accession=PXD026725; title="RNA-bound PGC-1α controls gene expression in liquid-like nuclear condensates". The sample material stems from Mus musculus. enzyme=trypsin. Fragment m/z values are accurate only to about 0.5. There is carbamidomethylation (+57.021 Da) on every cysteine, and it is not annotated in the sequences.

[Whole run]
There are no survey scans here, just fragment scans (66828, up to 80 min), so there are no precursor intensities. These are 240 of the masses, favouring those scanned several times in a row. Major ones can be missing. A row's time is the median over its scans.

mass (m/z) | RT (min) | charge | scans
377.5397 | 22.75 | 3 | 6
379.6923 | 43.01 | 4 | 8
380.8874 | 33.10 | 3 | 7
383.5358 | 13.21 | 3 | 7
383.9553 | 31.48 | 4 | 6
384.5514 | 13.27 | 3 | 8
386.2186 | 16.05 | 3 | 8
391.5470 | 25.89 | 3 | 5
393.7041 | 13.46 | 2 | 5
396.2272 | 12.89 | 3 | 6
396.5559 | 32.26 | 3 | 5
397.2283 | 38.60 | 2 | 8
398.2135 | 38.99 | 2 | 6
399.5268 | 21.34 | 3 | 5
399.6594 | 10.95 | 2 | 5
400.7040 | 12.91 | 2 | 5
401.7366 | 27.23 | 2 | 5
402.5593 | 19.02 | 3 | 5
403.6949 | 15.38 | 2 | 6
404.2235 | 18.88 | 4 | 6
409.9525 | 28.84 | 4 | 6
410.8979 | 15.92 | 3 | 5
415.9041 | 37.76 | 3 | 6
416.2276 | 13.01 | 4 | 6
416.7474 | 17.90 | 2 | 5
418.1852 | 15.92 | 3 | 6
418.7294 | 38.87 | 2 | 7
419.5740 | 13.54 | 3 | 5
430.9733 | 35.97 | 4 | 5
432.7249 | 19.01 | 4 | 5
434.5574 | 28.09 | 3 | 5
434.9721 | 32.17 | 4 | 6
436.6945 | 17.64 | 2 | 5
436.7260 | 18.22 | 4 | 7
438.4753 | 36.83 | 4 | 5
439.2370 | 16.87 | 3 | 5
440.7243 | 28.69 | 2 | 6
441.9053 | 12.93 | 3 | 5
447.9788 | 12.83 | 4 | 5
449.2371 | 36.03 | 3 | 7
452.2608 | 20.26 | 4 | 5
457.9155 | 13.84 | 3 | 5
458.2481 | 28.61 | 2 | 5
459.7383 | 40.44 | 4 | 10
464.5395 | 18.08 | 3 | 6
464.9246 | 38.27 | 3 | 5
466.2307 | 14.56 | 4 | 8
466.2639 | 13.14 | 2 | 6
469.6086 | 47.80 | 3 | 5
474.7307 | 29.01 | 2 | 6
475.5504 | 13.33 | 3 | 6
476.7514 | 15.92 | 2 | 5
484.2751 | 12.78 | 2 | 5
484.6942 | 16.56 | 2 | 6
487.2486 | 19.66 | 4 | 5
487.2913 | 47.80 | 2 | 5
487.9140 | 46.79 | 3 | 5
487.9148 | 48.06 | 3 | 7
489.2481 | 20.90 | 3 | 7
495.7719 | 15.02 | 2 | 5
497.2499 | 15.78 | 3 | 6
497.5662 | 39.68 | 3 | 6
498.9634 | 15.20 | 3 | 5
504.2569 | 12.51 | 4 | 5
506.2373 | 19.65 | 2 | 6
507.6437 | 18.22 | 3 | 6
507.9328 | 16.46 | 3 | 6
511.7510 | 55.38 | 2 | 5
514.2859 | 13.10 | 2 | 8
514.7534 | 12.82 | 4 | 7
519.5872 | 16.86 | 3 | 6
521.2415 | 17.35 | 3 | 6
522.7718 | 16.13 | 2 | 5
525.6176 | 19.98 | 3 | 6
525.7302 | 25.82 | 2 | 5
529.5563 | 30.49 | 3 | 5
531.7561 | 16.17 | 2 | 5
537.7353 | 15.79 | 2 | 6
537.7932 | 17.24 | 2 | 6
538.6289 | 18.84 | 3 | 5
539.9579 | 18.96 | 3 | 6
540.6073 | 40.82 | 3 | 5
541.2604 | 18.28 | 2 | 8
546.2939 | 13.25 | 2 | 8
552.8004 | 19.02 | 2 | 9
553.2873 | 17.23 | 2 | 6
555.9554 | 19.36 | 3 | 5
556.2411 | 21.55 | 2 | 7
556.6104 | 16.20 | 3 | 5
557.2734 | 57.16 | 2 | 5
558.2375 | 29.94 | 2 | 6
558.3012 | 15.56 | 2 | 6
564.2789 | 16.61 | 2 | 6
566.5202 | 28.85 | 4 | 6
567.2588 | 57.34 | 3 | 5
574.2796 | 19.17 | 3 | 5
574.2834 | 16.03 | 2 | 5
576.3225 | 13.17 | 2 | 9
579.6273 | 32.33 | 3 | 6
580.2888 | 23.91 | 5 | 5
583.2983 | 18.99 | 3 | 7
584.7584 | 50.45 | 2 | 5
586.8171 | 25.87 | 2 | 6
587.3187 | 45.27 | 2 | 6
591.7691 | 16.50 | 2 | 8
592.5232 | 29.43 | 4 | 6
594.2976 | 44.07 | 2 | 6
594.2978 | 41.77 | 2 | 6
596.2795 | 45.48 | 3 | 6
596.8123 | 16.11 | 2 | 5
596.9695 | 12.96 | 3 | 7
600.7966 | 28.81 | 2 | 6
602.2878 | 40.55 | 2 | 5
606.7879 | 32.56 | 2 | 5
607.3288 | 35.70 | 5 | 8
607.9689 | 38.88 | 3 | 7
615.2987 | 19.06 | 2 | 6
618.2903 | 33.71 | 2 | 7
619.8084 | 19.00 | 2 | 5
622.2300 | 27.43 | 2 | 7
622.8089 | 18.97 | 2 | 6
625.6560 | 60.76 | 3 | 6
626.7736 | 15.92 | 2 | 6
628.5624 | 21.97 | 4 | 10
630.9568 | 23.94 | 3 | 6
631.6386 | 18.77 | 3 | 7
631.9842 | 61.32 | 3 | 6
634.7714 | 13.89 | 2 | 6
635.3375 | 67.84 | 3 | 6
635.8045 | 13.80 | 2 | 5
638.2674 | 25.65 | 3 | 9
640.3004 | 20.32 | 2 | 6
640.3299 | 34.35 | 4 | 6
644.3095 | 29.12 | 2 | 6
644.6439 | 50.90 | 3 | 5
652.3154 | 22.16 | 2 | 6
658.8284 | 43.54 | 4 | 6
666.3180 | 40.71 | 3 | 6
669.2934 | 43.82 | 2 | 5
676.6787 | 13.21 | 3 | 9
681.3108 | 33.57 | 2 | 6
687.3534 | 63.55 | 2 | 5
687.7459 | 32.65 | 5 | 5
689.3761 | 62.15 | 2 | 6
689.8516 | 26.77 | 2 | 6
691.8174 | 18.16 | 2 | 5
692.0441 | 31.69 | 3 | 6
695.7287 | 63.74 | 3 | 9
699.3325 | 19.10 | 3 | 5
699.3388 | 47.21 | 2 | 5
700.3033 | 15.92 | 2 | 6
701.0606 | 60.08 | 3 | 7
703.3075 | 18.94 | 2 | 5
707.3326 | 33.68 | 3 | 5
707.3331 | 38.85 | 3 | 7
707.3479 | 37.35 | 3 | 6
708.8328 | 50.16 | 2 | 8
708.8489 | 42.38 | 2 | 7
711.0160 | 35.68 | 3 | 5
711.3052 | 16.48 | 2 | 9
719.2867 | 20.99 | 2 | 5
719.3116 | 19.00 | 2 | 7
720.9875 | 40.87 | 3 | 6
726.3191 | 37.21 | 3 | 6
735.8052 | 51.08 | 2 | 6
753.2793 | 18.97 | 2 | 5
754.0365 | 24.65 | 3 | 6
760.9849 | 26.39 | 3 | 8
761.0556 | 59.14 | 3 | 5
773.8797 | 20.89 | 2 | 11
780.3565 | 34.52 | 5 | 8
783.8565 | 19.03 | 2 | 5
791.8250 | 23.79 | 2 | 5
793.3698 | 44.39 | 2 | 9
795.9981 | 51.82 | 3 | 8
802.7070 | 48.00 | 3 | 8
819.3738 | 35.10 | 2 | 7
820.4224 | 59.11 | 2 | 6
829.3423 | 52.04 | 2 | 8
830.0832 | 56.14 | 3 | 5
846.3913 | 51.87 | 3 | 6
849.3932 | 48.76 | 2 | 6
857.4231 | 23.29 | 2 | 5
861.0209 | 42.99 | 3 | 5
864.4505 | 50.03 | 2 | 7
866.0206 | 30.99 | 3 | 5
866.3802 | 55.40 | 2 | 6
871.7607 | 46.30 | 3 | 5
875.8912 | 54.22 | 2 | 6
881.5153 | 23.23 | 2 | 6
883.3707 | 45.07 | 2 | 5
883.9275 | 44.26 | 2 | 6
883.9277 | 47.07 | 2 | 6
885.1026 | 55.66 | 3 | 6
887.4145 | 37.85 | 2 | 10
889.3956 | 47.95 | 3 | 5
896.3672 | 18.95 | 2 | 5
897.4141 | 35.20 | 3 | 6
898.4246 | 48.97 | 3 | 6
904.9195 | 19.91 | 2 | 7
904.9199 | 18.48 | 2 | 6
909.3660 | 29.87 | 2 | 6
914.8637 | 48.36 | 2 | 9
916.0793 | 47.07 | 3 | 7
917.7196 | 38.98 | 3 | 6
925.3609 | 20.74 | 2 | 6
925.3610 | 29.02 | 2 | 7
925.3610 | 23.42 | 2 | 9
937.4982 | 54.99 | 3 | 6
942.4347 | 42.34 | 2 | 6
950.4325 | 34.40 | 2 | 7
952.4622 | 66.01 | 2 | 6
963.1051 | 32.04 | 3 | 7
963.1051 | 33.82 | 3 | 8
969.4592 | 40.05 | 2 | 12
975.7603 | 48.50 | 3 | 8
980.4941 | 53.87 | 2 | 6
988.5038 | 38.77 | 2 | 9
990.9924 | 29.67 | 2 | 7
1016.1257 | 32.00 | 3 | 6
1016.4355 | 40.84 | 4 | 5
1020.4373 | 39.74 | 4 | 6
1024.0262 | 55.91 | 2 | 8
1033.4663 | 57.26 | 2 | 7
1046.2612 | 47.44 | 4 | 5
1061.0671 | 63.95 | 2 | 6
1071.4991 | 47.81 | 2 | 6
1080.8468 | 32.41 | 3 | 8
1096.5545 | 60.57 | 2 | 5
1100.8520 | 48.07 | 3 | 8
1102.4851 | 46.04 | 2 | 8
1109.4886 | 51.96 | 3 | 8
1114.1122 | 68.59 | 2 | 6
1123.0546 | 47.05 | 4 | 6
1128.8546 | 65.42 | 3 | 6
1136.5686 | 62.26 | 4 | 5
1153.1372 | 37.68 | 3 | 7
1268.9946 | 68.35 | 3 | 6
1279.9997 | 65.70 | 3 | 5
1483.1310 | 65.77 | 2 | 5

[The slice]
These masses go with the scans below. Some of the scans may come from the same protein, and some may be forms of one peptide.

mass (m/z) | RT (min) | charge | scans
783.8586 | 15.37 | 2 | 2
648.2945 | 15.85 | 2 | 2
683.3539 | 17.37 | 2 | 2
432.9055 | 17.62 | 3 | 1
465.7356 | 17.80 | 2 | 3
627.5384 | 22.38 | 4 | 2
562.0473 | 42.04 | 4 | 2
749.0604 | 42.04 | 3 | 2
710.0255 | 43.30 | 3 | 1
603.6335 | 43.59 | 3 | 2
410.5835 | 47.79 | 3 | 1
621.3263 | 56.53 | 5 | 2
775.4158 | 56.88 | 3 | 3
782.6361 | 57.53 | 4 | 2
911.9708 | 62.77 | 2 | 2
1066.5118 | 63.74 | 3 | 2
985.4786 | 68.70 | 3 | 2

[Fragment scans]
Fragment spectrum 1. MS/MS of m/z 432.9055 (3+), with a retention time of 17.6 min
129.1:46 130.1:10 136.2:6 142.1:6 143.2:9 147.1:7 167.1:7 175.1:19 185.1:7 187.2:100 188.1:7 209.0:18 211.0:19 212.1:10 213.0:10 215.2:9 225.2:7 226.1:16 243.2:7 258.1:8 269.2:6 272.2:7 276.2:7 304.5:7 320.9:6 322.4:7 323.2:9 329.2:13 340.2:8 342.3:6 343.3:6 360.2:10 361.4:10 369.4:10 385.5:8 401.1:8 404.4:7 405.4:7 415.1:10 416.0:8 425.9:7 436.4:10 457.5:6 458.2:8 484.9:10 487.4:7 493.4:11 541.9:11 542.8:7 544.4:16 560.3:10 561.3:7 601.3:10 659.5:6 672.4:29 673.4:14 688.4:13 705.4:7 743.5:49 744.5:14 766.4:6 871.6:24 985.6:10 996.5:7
Interpretation: TLPNKAQSQGPR
Assignment confidence: confident
Source protein: Synaptopodin 2-like protein (Synpo2l, Q8BWB1)
Peak identities: 175.1 [y1+], 187.2 [a2+], 215.2 [b2+], 272.2 [y2+], 329.2 [y3+], 436.4 [y8++], 457.5 [y4+], 493.4 [y9++], 541.9 [y10++], 544.4 [y5+], 672.4 [y6+], 673.4 [y6+ M+1], 743.5 [y7+], 744.5 [y7+ M+1], 871.6 [y8+], 985.6 [y9+]

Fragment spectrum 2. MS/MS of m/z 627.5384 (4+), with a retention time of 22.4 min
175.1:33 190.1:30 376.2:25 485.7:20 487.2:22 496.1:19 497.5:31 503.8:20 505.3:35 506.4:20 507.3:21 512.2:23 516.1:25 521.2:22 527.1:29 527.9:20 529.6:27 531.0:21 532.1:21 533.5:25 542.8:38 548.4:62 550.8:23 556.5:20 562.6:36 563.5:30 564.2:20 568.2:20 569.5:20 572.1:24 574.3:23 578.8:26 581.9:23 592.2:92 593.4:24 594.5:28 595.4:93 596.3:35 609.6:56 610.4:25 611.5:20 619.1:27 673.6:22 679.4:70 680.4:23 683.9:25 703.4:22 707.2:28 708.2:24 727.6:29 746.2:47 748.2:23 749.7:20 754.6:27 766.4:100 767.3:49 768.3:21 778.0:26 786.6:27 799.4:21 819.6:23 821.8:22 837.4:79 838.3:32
Interpretation: [Acetyl]-M[Oxidation]DFQHRPGGKTGSGGVASSSESNR
Assignment confidence: confident
Source protein: Splicing factor 3A subunit 2 (Sf3a2, Q62203)
Peak identities: 175.1 [y1+], 190.1 [b1+], 376.2 [y3+], 485.7 [b7++], 497.5 [y10++], 505.3 [y4+], 542.8 [b9++], 569.5 [y12++], 574.3 [y5-H2O+], 592.2 [y5+], 679.4 [y6+], 680.4 [y6+ M+1], 766.4 [y7+], 767.3 [y7+ M+1], 786.6 [b15++], 837.4 [y8+], 838.3 [y8+ M+1]

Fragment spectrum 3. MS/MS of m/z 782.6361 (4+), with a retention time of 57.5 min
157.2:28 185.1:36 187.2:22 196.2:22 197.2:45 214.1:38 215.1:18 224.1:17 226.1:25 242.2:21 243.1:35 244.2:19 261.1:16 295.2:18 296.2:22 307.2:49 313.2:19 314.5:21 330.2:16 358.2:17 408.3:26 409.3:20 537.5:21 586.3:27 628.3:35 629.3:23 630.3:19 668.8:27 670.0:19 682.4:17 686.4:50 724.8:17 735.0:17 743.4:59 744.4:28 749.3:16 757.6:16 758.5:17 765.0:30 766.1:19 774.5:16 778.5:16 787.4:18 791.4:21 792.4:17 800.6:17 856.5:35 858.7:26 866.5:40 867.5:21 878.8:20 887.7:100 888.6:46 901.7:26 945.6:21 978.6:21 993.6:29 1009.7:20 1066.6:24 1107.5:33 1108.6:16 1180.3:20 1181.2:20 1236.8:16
Interpretation: QLALETIDINKDPYFMKNHLGSYECK
Assignment confidence: confident
Source protein: Splicing factor 3A subunit 2 (Sf3a2, Q62203)
Peak identities: 214.1 [a2+], 242.2 [b2+], 295.2 [b3-H2O+], 296.2 [b3-NH3+], 307.2 [y2+], 313.2 [b3+], 537.5 [b5-H2O+], 686.4 [y5+], 743.4 [y6+], 744.4 [y6+ M+1], 757.6 [y12++], 778.5 [precursor-H2O++++], 787.4 [y19+++], 856.5 [y7+], 858.7 [y21+++], 866.5 [b8-H2O+], 887.7 [y14++], 901.7 [y22+++], 993.6 [y8+], 1107.5 [y9+], 1108.6 [y9+ M+1], 1180.3 [y19++], 1236.8 [y20++]

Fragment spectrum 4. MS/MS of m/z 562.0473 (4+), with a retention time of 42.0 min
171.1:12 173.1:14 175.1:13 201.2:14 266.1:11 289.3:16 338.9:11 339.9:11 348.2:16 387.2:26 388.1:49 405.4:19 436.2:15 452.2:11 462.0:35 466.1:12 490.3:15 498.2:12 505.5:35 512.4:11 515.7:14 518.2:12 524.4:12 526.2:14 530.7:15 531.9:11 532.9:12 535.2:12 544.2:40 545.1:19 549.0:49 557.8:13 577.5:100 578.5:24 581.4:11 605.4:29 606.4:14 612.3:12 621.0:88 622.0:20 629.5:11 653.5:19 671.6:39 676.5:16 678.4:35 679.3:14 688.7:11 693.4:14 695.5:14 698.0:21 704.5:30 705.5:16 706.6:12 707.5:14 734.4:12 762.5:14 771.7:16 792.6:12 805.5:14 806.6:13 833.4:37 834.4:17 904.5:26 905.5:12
Interpretation: ADRYVVEATSGSSLNPGLRPR
Assignment confidence: confident
Source protein: Synaptopodin 2-like protein (Synpo2l, Q8BWB1)
Peak identities: 175.1 [y1+], 462.0 [y8++], 505.5 [y9++], 524.4 [y4-NH3+], 549.0 [y10++], 557.8 [precursor-H2O++++], 577.5 [y11++], 605.4 [b5+], 606.4 [b5+ M+1], 621.0 [y12++], 671.6 [y13++], 695.5 [y6+], 704.5 [b6+], 705.5 [b6+ M+1], 771.7 [y15++], 833.4 [b7+], 834.4 [b7+ M+1], 904.5 [b8+], 905.5 [b8+ M+1]

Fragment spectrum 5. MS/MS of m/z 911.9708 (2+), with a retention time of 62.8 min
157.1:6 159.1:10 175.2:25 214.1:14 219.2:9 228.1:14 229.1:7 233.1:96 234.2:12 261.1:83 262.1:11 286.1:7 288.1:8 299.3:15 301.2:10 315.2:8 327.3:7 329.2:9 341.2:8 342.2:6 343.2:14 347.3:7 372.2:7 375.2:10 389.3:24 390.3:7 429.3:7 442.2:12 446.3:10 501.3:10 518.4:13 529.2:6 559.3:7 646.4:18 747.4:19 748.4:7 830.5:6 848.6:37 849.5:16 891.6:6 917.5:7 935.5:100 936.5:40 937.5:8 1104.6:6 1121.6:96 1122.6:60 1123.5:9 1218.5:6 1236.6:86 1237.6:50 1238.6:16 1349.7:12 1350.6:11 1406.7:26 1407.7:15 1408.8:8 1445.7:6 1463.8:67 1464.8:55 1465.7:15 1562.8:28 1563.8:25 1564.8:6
Interpretation: LFVGGLDWSTTQETLR
Assignment confidence: confident
Source protein: DAZ-associated protein 1 (Dazap1, Q9JII5)
Peak identities: 157.1 [y1-H2O+], 159.1 [imm. W], 175.2 [y1+], 233.1 [a2+], 261.1 [b2+], 288.1 [y2+], 343.2 [b3-NH3+], 372.2 [y3-NH3+], 389.3 [y3+], 390.3 [y3+ M+1], 446.3 [a5+], 501.3 [y4-NH3+], 518.4 [y4+], 559.3 [a6+], 646.4 [y5+], 747.4 [y6+], 748.4 [y6+ M+1], 830.5 [y7-H2O+], 848.6 [y7+], 849.5 [y7+ M+1], 917.5 [y8-H2O+], 935.5 [y8+], 936.5 [y8+ M+1], 1104.6 [y9-NH3+], 1121.6 [y9+], 1122.6 [y9+ M+1], 1218.5 [y10-H2O+], 1236.6 [y10+], 1237.6 [y10+ M+1], 1349.7 [y11+], 1350.6 [y11+ M+1], 1406.7 [y12+], 1407.7 [y12+ M+1], 1445.7 [y13-H2O+], 1463.8 [y13+], 1464.8 [y13+ M+1], 1562.8 [y14+], 1563.8 [y14+ M+1]

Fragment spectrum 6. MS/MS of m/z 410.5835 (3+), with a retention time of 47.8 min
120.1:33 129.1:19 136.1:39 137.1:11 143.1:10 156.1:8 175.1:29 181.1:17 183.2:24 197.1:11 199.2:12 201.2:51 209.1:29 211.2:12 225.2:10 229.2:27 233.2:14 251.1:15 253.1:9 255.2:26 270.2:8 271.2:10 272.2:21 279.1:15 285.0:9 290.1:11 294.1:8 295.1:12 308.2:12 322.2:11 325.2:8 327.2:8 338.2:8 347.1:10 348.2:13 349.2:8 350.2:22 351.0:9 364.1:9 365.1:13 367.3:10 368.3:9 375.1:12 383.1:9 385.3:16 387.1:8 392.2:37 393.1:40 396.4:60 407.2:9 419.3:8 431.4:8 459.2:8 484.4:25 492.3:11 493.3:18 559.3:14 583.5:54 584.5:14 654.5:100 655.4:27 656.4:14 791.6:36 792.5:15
Interpretation: VEPIHAVVLPR
Assignment confidence: confident
Source protein: Zinc finger CCCH-type with G patch domain-containing protein (Zgpat, Q8VDM1)
Peak identities: 175.1 [y1+], 201.2 [a2+], 211.2 [b2-H2O+], 229.2 [b2+], 255.2 [y2-NH3+], 272.2 [y2+], 308.2 [b3-H2O+], 367.3 [y3-H2O+], 385.3 [y3+], 396.4 [y7++], 484.4 [y4+], 583.5 [y5+], 584.5 [y5+ M+1], 654.5 [y6+], 655.4 [y6+ M+1], 791.6 [y7+], 792.5 [y7+ M+1]

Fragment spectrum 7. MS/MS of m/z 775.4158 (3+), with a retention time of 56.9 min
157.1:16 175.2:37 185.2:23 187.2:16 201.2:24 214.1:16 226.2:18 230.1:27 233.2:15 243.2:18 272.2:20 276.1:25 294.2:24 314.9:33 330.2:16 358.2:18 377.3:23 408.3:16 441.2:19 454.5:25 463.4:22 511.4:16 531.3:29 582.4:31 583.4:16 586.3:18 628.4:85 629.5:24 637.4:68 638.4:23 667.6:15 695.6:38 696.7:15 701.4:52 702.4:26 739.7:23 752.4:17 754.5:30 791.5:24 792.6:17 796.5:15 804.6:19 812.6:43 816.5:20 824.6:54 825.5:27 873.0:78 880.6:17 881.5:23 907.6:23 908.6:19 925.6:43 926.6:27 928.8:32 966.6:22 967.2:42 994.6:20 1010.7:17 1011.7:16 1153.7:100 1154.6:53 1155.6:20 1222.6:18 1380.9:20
Interpretation: LRQLALETIDINKDPYFM[Oxidation]K
Assignment confidence: confident
Source protein: Splicing factor 3A subunit 2 (Sf3a2, Q62203)
Peak identities: 294.2 [y2+], 441.2 [y3+], 463.4 [b8++], 511.4 [b4+], 582.4 [b5+], 586.3 [y9++ or y4-H2O+], 695.6 [b6+], 696.7 [b6+ M+1], 701.4 [y5+], 702.4 [y5+ M+1], 796.5 [a7+], 812.6 [b14++], 816.5 [y6+], 824.6 [b7+], 825.5 [b7+ M+1], 907.6 [y15++ or b8-H2O+], 925.6 [b8+], 926.6 [b8+ M+1], 1153.7 [b10+], 1154.6 [b10+ M+1], 1380.9 [b12+]

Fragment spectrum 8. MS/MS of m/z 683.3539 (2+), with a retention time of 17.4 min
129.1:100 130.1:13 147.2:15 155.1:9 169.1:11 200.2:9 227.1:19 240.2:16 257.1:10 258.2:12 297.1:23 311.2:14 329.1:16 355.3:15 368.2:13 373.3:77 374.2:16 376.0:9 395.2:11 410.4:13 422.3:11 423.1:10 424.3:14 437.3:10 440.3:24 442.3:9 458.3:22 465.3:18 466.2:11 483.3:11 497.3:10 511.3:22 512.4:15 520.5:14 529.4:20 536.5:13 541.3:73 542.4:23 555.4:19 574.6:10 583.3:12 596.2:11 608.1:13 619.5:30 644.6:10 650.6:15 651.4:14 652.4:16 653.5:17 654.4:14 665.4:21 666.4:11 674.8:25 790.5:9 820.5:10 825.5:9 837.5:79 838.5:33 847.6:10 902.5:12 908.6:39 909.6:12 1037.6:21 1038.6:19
Interpretation: EAKEAPAQPAPEK
Assignment confidence: confident
Source protein: a variant or close relative of Splicing factor 3A subunit 2 (Sf3a2, Q62203)
Peak identities: 129.1 [y1-H2O+], 147.2 [y1+], 258.2 [y2-H2O+], 311.2 [b3-H2O+], 329.1 [b3+], 355.3 [y3-H2O+], 373.3 [y3+], 374.2 [y3+ M+1], 440.3 [b4-H2O+], 458.3 [b4+], 511.3 [b5-H2O+], 529.4 [b5+], 541.3 [y5+], 542.4 [y5+ M+1], 652.4 [y6-NH3+], 820.5 [y8-NH3+], 825.5 [b8+], 837.5 [y8+], 838.5 [y8+ M+1], 908.6 [y9+], 909.6 [y9+ M+1], 1037.6 [y10+]

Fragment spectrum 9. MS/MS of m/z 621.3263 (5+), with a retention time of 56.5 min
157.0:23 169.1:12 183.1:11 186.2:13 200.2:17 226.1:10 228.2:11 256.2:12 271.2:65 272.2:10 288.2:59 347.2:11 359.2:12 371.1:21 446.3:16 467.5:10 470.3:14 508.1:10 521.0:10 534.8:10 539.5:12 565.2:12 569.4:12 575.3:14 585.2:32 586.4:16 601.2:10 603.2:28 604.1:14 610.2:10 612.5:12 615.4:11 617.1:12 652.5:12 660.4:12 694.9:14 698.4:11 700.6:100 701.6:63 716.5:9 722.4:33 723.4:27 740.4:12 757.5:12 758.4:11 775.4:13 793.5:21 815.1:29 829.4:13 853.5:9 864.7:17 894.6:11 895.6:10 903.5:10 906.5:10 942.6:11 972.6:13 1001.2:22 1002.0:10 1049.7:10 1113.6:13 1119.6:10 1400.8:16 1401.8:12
Interpretation: AENMEAAAQLKELVSDLSSQFVVSPPALR selected as M+2
Assignment confidence: unlikely
Runners-up: AENMEAAAQLKELVSDISSQFVVSPPALR selected as M+2 (unlikely)
The I/L forms fit the peaks equally well.
Source protein: Protein ELYS (Ahctf1, Q8CJF7), if the peptide is right
Peak identities (first sequence): 183.1 [b2-H2O+], 271.2 [y2-NH3+], 288.2 [y2+], 359.2 [y3+], 446.3 [b4+], 575.3 [b5+], 601.2 [y11++], 700.6 [b13++], 722.4 [y7-NH3+], 972.6 [y18++], 1049.7 [b20-H2O++], 1113.6 [y10+], 1400.8 [y13+], 1401.8 [y13+ M+1]

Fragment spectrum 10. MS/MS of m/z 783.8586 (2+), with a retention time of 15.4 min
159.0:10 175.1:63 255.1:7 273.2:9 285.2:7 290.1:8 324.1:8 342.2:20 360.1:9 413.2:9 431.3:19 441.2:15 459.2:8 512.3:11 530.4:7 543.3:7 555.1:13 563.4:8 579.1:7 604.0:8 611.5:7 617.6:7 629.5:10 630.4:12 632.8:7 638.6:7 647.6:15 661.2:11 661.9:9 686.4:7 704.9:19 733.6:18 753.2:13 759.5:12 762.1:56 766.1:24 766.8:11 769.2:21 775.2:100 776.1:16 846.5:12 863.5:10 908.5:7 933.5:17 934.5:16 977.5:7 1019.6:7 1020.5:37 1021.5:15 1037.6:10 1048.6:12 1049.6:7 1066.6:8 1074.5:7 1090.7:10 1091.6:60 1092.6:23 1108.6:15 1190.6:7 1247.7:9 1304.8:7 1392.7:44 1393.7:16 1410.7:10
Interpretation: TGSGGVASSSESNRDR
Assignment confidence: confident
Source protein: Splicing factor 3A subunit 2 (Sf3a2, Q62203)
Peak identities: 159.0 [b2+], 175.1 [y1+], 273.2 [y2-NH3+], 285.2 [b4-H2O+], 290.1 [y2+], 342.2 [b5-H2O+], 360.1 [b5+], 431.3 [a6+], 441.2 [b6-H2O+], 459.2 [b6+], 512.3 [b7-H2O+], 530.4 [b7+], 543.3 [y4-NH3+], 555.1 [y10++], 617.6 [b8+], 629.5 [y5-H2O+], 630.4 [y5-NH3+ or b14-H2O++], 632.8 [y12++], 647.6 [y5+], 686.4 [b9-H2O+], 704.9 [y14++], 733.6 [y15++], 759.5 [y6-NH3+], 775.2 [precursor-H2O++], 846.5 [y7-NH3+], 863.5 [y7+], 933.5 [y8-NH3+], 1019.6 [y9-H2O+], 1020.5 [y9-NH3+], 1021.5 [y9-NH3+ M+1], 1037.6 [y9+], 1091.6 [y10-NH3+], 1092.6 [y10-NH3+ M+1], 1108.6 [y10+], 1190.6 [y11-NH3+], 1247.7 [y12-NH3+], 1304.8 [y13-NH3+], 1392.7 [b15+], 1393.7 [b15+ M+1]

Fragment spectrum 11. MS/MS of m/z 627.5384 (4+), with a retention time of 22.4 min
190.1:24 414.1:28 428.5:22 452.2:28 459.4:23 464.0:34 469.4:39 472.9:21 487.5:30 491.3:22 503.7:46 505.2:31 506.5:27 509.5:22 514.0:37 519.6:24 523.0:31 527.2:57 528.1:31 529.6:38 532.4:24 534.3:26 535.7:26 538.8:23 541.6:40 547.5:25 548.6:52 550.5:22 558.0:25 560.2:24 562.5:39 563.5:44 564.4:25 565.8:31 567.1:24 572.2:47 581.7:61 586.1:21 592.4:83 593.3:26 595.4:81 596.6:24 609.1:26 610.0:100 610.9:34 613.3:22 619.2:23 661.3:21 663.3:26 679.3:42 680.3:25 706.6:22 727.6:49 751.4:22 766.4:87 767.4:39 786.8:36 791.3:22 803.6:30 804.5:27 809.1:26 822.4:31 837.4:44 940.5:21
Same precursor as scan 2 and at about the same time. Shared peaks include scan 2's b1+, b15++, y4+, y5+, y6+, y7+ and y8+.
Interpretation: [Acetyl]-M[Oxidation]DFQHRPGGKTGSGGVASSSESNR
Assignment confidence: probable
Source protein: Splicing factor 3A subunit 2 (Sf3a2, Q62203)
Peak identities: 190.1 [b1+], 452.2 [b3+], 505.2 [y4+], 592.4 [y5+], 593.3 [y5+ M+1], 661.3 [y6-H2O+], 679.3 [y6+], 766.4 [y7+], 767.4 [y7+ M+1], 786.8 [b15++], 809.1 [y18-H2O++], 837.4 [y8+]

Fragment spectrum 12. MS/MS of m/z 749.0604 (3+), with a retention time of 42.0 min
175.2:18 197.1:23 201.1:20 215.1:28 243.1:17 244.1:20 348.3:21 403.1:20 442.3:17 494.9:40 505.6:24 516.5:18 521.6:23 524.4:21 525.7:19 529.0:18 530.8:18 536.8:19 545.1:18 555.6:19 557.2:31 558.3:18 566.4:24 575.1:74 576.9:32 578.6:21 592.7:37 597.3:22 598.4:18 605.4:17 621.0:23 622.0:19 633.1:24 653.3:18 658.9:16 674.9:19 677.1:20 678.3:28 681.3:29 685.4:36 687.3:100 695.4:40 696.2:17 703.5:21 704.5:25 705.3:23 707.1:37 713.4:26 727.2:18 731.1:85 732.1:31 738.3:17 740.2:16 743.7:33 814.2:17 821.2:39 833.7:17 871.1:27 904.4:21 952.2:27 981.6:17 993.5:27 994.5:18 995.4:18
The same neutral mass as scan 4, in a different charge state and at about the same time. Shared peaks include scan 4's b5+, b6+, b8+, y1+, y6+ and y12++.
Interpretation: ADRYVVEATSGSSLNPGLRPR
Assignment confidence: confident
Source protein: Synaptopodin 2-like protein (Synpo2l, Q8BWB1)
Peak identities: 175.2 [y1+], 605.4 [b5+], 621.0 [y12++], 687.3 [y19+++ or b6-NH3+], 695.4 [y6+], 696.2 [y6+ M+1], 704.5 [b6+], 707.1 [y14++], 821.2 [y16++], 904.4 [b8+], 952.2 [y18++]

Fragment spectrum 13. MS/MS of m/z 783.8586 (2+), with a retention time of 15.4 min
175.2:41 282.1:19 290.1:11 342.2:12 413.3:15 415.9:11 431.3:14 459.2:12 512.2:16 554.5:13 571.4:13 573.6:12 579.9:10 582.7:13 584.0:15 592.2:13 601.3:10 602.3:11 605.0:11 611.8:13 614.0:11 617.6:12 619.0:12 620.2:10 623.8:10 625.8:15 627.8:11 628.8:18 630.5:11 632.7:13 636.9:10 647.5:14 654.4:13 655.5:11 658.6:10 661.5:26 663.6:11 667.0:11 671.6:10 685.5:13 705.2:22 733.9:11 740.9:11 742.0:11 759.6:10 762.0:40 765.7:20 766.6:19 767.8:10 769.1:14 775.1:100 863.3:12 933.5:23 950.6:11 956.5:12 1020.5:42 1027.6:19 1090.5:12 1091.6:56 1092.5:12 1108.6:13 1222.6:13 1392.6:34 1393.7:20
Same precursor as scan 10 and at about the same time. The peaks in common include scan 10's b6+, b15+, y1+, y2+, y5+, y7+, y10+ and y14++.
Interpretation: TGSGGVASSSESNRDR
Assignment confidence: confident
Source protein: Splicing factor 3A subunit 2 (Sf3a2, Q62203)
Peak identities: 175.2 [y1+], 290.1 [y2+], 342.2 [b5-H2O+], 431.3 [a6+], 459.2 [b6+], 512.2 [b7-H2O+], 647.5 [y5+], 661.5 [y13++], 705.2 [y14++], 775.1 [precursor-H2O++], 863.3 [y7+], 933.5 [y8-NH3+], 950.6 [y8+], 1020.5 [y9-NH3+], 1090.5 [y10-H2O+], 1091.6 [y10-NH3+], 1092.5 [y10-NH3+ M+1], 1108.6 [y10+], 1392.6 [b15+], 1393.7 [b15+ M+1]

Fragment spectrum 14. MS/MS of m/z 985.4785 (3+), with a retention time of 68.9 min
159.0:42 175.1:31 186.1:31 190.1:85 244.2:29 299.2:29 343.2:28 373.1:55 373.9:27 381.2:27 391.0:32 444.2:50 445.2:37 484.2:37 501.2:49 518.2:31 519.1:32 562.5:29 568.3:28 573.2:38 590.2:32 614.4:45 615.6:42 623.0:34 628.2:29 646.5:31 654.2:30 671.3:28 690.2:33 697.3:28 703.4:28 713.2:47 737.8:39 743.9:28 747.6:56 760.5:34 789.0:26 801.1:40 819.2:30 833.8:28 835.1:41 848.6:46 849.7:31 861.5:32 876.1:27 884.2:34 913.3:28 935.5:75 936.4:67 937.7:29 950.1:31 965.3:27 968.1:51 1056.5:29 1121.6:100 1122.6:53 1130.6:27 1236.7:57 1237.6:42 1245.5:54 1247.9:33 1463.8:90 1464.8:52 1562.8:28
Compared with scan 5, the neutral mass is about 1131.49 Da heavier. The peaks in common include scan 5's y5+, y6+, y7+, y8+, y9+, y10+, y13+ and y14+.
Interpretation: [Acetyl]-M[Oxidation]NSAGADEIGKLFVGGLDWSTTQETLR
Assignment confidence: confident
Source protein: DAZ-associated protein 1 (Dazap1, Q9JII5)
Peak identities: 159.0 [imm. W], 175.1 [y1+], 190.1 [b1+], 444.2 [b4-H2O+], 501.2 [b5-H2O+], 518.2 [y4+], 590.2 [b6+], 646.5 [y5+], 697.3 [b13++], 747.6 [y6+], 848.6 [y7+], 849.7 [y7+ M+1], 935.5 [y8+], 1121.6 [y9+], 1122.6 [y9+ M+1], 1236.7 [y10+], 1237.6 [y10+ M+1], 1245.5 [b12+], 1463.8 [y13+], 1464.8 [y13+ M+1], 1562.8 [y14+]

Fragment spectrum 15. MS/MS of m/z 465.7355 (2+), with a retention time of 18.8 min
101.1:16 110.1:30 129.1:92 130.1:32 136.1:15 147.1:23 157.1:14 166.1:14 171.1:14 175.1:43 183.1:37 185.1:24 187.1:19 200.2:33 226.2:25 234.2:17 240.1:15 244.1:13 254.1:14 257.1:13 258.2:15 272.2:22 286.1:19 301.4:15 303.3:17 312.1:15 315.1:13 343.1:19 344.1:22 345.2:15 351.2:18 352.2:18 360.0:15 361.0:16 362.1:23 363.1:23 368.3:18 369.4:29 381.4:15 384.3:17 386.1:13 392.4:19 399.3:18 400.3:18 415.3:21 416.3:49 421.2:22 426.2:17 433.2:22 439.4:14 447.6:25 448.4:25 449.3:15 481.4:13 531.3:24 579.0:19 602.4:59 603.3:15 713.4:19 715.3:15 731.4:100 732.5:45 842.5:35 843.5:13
Interpretation: AQEADLQR
Assignment confidence: confident
Source protein: Zinc finger CCCH-type with G patch domain-containing protein (Zgpat, Q8VDM1)
Peak identities: 157.1 [y1-H2O+], 175.1 [y1+], 183.1 [b2-NH3+], 200.2 [b2+], 303.3 [y2+], 312.1 [b3-NH3+], 399.3 [y3-NH3+], 400.3 [b4+], 416.3 [y3+], 531.3 [y4+], 602.4 [y5+], 603.3 [y5+ M+1], 713.4 [y6-H2O+], 731.4 [y6+], 732.5 [y6+ M+1]

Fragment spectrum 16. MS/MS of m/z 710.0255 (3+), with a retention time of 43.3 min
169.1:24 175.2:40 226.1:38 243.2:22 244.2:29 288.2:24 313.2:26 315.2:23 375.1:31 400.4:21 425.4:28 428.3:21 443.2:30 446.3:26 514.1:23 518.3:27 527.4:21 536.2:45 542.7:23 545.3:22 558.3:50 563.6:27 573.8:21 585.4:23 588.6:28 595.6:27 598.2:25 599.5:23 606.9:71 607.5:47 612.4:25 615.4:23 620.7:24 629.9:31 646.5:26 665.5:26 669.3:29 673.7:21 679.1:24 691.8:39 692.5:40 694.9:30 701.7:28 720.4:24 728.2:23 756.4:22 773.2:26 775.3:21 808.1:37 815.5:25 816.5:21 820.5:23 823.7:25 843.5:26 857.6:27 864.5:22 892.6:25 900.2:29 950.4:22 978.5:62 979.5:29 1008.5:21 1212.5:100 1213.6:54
Interpretation: SNKIFVGGIPHNCGETELR
Assignment confidence: confident
Source protein: DAZ-associated protein 1 (Dazap1, Q9JII5)
Peak identities: 175.2 [y1+], 288.2 [y2+], 313.2 [b3-NH3+], 443.2 [b4+], 518.3 [y4+], 558.3 [y9++], 606.9 [y10++], 691.8 [y12++], 720.4 [y13++], 843.5 [y15++], 864.5 [y7+], 900.2 [y16++], 978.5 [y8+], 979.5 [y8+ M+1], 1212.5 [y10+], 1213.6 [y10+ M+1]

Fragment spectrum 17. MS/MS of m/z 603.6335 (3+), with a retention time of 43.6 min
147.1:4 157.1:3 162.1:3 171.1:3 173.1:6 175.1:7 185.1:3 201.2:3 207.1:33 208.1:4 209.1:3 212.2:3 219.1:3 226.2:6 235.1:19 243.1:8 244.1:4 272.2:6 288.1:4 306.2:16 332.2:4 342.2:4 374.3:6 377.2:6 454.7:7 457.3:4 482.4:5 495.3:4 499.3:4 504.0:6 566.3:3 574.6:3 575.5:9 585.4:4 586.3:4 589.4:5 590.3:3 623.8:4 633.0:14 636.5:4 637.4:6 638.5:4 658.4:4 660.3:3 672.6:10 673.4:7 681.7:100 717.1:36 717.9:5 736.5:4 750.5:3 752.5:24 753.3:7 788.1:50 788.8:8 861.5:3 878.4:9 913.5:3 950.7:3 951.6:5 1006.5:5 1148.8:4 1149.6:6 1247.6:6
Interpretation: SFAAAPSSCGFQVARPR
Assignment confidence: confident
Source protein: Synaptopodin 2-like protein (Synpo2l, Q8BWB1)
Peak identities: 157.1 [y1-H2O+], 175.1 [y1+], 207.1 [a2+], 235.1 [b2+], 272.2 [y2+], 288.1 [b3-H2O+], 306.2 [b3+], 377.2 [b4+], 499.3 [y4+], 589.4 [y10++], 633.0 [y11++], 672.6 [y12-H2O++], 681.7 [y12++], 717.1 [y13++], 752.5 [y14++], 788.1 [y15++]

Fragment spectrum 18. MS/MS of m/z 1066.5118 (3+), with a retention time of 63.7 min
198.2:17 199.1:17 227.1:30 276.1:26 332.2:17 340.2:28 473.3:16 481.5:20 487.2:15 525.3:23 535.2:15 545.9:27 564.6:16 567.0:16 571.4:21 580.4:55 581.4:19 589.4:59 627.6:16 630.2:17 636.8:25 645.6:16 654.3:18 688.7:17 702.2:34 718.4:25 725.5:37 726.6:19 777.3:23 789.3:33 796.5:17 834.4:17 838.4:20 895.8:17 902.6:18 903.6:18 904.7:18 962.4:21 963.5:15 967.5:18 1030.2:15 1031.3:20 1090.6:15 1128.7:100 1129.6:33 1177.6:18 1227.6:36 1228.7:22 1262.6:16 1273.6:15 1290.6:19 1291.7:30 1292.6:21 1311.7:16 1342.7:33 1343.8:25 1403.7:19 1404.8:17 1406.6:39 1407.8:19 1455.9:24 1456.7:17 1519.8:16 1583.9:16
Interpretation: QRDTEM[Oxidation]GQQSLLFQIDYPEIAEGIM[Oxidation]PR
Assignment confidence: confident
Source protein: Splicing factor 3A subunit 2 (Sf3a2, Q62203)
Peak identities: 545.9 [b9++], 571.4 [y5-H2O+], 589.4 [y5+], 630.2 [b5+], 702.2 [b12++], 718.4 [y6+], 777.3 [b6+], 789.3 [y7+], 834.4 [b7+], 902.6 [y8+], 962.4 [b8+], 963.5 [b8+ M+1], 1031.3 [y9+], 1090.6 [b9+], 1128.7 [y10+], 1129.6 [y10+ M+1], 1177.6 [b10+], 1262.6 [a11+], 1273.6 [b11-NH3+ or y11-H2O+], 1290.6 [b11+], 1291.7 [y11+], 1292.6 [y11+ M+1], 1403.7 [b12+], 1404.8 [b12+ M+1], 1406.6 [y12+], 1407.8 [y12+ M+1], 1519.8 [y13+]

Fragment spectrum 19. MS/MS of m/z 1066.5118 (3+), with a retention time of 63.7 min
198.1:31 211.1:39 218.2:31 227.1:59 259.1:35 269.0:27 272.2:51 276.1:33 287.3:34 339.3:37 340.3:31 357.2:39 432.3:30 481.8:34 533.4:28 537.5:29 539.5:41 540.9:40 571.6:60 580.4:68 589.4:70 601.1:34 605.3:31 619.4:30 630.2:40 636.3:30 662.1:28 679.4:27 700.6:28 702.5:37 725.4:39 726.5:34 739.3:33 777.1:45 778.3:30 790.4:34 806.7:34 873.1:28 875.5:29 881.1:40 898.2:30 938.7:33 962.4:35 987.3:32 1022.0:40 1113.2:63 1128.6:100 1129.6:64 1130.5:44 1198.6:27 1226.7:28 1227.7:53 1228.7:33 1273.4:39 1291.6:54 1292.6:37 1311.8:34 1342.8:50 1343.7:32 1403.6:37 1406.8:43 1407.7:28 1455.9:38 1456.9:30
Same precursor as scan 18 and at about the same time. Recurring here: scan 18's b5+, b8+, b12+, b12++, y5+, y10+, y11+ and y12+.
Interpretation: QRDTEM[Oxidation]GQQSLLFQIDYPEIAEGIM[Oxidation]PR
Assignment confidence: probable
Source protein: Splicing factor 3A subunit 2 (Sf3a2, Q62203)
Peak identities: 272.2 [y2+], 481.8 [b8++], 589.4 [y5+], 630.2 [b5+], 700.6 [y6-H2O+], 702.5 [b12++], 898.2 [y15++], 962.4 [b8+], 1128.6 [y10+], 1129.6 [y10+ M+1], 1291.6 [y11+], 1292.6 [y11+ M+1], 1403.6 [b12+], 1406.8 [y12+], 1407.7 [y12+ M+1]

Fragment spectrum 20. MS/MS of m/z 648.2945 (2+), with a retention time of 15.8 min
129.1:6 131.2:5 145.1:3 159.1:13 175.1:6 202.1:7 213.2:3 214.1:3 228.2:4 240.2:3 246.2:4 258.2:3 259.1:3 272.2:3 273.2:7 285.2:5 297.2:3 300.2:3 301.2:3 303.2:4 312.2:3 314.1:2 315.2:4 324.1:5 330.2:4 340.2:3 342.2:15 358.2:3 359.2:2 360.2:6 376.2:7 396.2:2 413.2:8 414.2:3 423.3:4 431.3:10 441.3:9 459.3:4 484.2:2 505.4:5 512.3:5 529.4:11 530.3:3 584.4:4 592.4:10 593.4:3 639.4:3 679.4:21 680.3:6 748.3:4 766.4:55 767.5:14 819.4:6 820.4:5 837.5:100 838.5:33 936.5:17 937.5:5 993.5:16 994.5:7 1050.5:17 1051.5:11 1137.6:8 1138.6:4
Compared with scan 10, the neutral mass is about 271.13 Da lighter. Recurring here: that scan's b2+, b5+, b6+, b7+ and y1+. Moved by the same mass: scan 10's y5+ to 376.2 (y3+ here), y7+ to 592.4 (y5+ here), y9+ to 766.4 (y7+ here), y10+ to 837.5 (y8+ here).
Interpretation: TGSGGVASSSESNR
Assignment confidence: confident
Source protein: Splicing factor 3A subunit 2 (Sf3a2, Q62203)
Peak identities: 131.2 [a2+], 159.1 [b2+], 175.1 [y1+], 228.2 [b3-H2O+], 246.2 [b3+], 272.2 [y2-NH3+], 285.2 [b4-H2O+], 303.2 [b4+], 342.2 [b5-H2O+], 358.2 [y3-H2O+], 360.2 [b5+], 376.2 [y3+], 431.3 [a6+], 441.3 [b6-H2O+], 459.3 [b6+], 505.4 [y4+], 512.3 [b7-H2O+], 530.3 [b7+], 592.4 [y5+], 593.4 [y5+ M+1], 639.4 [precursor-H2O++], 679.4 [y6+], 680.3 [y6+ M+1], 748.3 [y7-H2O+], 766.4 [y7+], 767.5 [y7+ M+1], 819.4 [y8-H2O+], 837.5 [y8+], 838.5 [y8+ M+1], 936.5 [y9+], 937.5 [y9+ M+1], 993.5 [y10+], 994.5 [y10+ M+1], 1050.5 [y11+], 1051.5 [y11+ M+1], 1137.6 [y12+], 1138.6 [y12+ M+1]

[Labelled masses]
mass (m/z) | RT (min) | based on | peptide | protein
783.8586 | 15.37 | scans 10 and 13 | TGSGGVASSSESNRDR | Sf3a2
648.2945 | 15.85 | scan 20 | TGSGGVASSSESNR | Sf3a2
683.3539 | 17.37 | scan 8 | EAKEAPAQPAPEK | a variant or close relative of Sf3a2
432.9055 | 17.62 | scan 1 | TLPNKAQSQGPR | Synpo2l
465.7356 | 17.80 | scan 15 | AQEADLQR | Zgpat
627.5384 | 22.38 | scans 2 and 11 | [Acetyl]-M[Oxidation]DFQHRPGGKTGSGGVASSSESNR | Sf3a2
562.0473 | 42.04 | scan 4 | ADRYVVEATSGSSLNPGLRPR | Synpo2l
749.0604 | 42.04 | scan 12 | ADRYVVEATSGSSLNPGLRPR | Synpo2l
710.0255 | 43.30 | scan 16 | SNKIFVGGIPHNCGETELR | Dazap1
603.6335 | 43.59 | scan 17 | SFAAAPSSCGFQVARPR | Synpo2l
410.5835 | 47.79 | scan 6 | VEPIHAVVLPR | Zgpat
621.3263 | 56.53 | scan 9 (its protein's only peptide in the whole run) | AENMEAAAQLKELVSDLSSQFVVSPPALR selected as M+2 (only a guess) | Ahctf1, if the peptide is right (rests on one peptide)
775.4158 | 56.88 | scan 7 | LRQLALETIDINKDPYFM[Oxidation]K | Sf3a2
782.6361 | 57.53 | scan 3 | QLALETIDINKDPYFMKNHLGSYECK | Sf3a2
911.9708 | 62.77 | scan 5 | LFVGGLDWSTTQETLR | Dazap1
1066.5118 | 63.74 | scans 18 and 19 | QRDTEM[Oxidation]GQQSLLFQIDYPEIAEGIM[Oxidation]PR | Sf3a2
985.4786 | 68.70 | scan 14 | [Acetyl]-M[Oxidation]NSAGADEIGKLFVGGLDWSTTQETLR | Dazap1

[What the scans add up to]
- Scans 1, 4, 12 and 17: 3 peptides of Synaptopodin 2-like protein (Synpo2l, Q8BWB1). These scans cover residues 766-786, 826-837 and 939-955 of its 975 residues.
- Scans 2, 3, 7, 8, 10, 11, 13, 18, 19 and 20: 7 peptides of Splicing factor 3A subunit 2 (Sf3a2, Q62203) or of its close relatives.
- Scans 5, 14 and 16: 3 peptides of DAZ-associated protein 1 (Dazap1, Q9JII5). These scans cover residues 1-27 and 112-130 of its 406 residues.
- Scans 6 and 15: 2 peptides of Zinc finger CCCH-type with G patch domain-containing protein (Zgpat, Q8VDM1). These scans cover residues 340-350 and 490-497 of its 511 residues.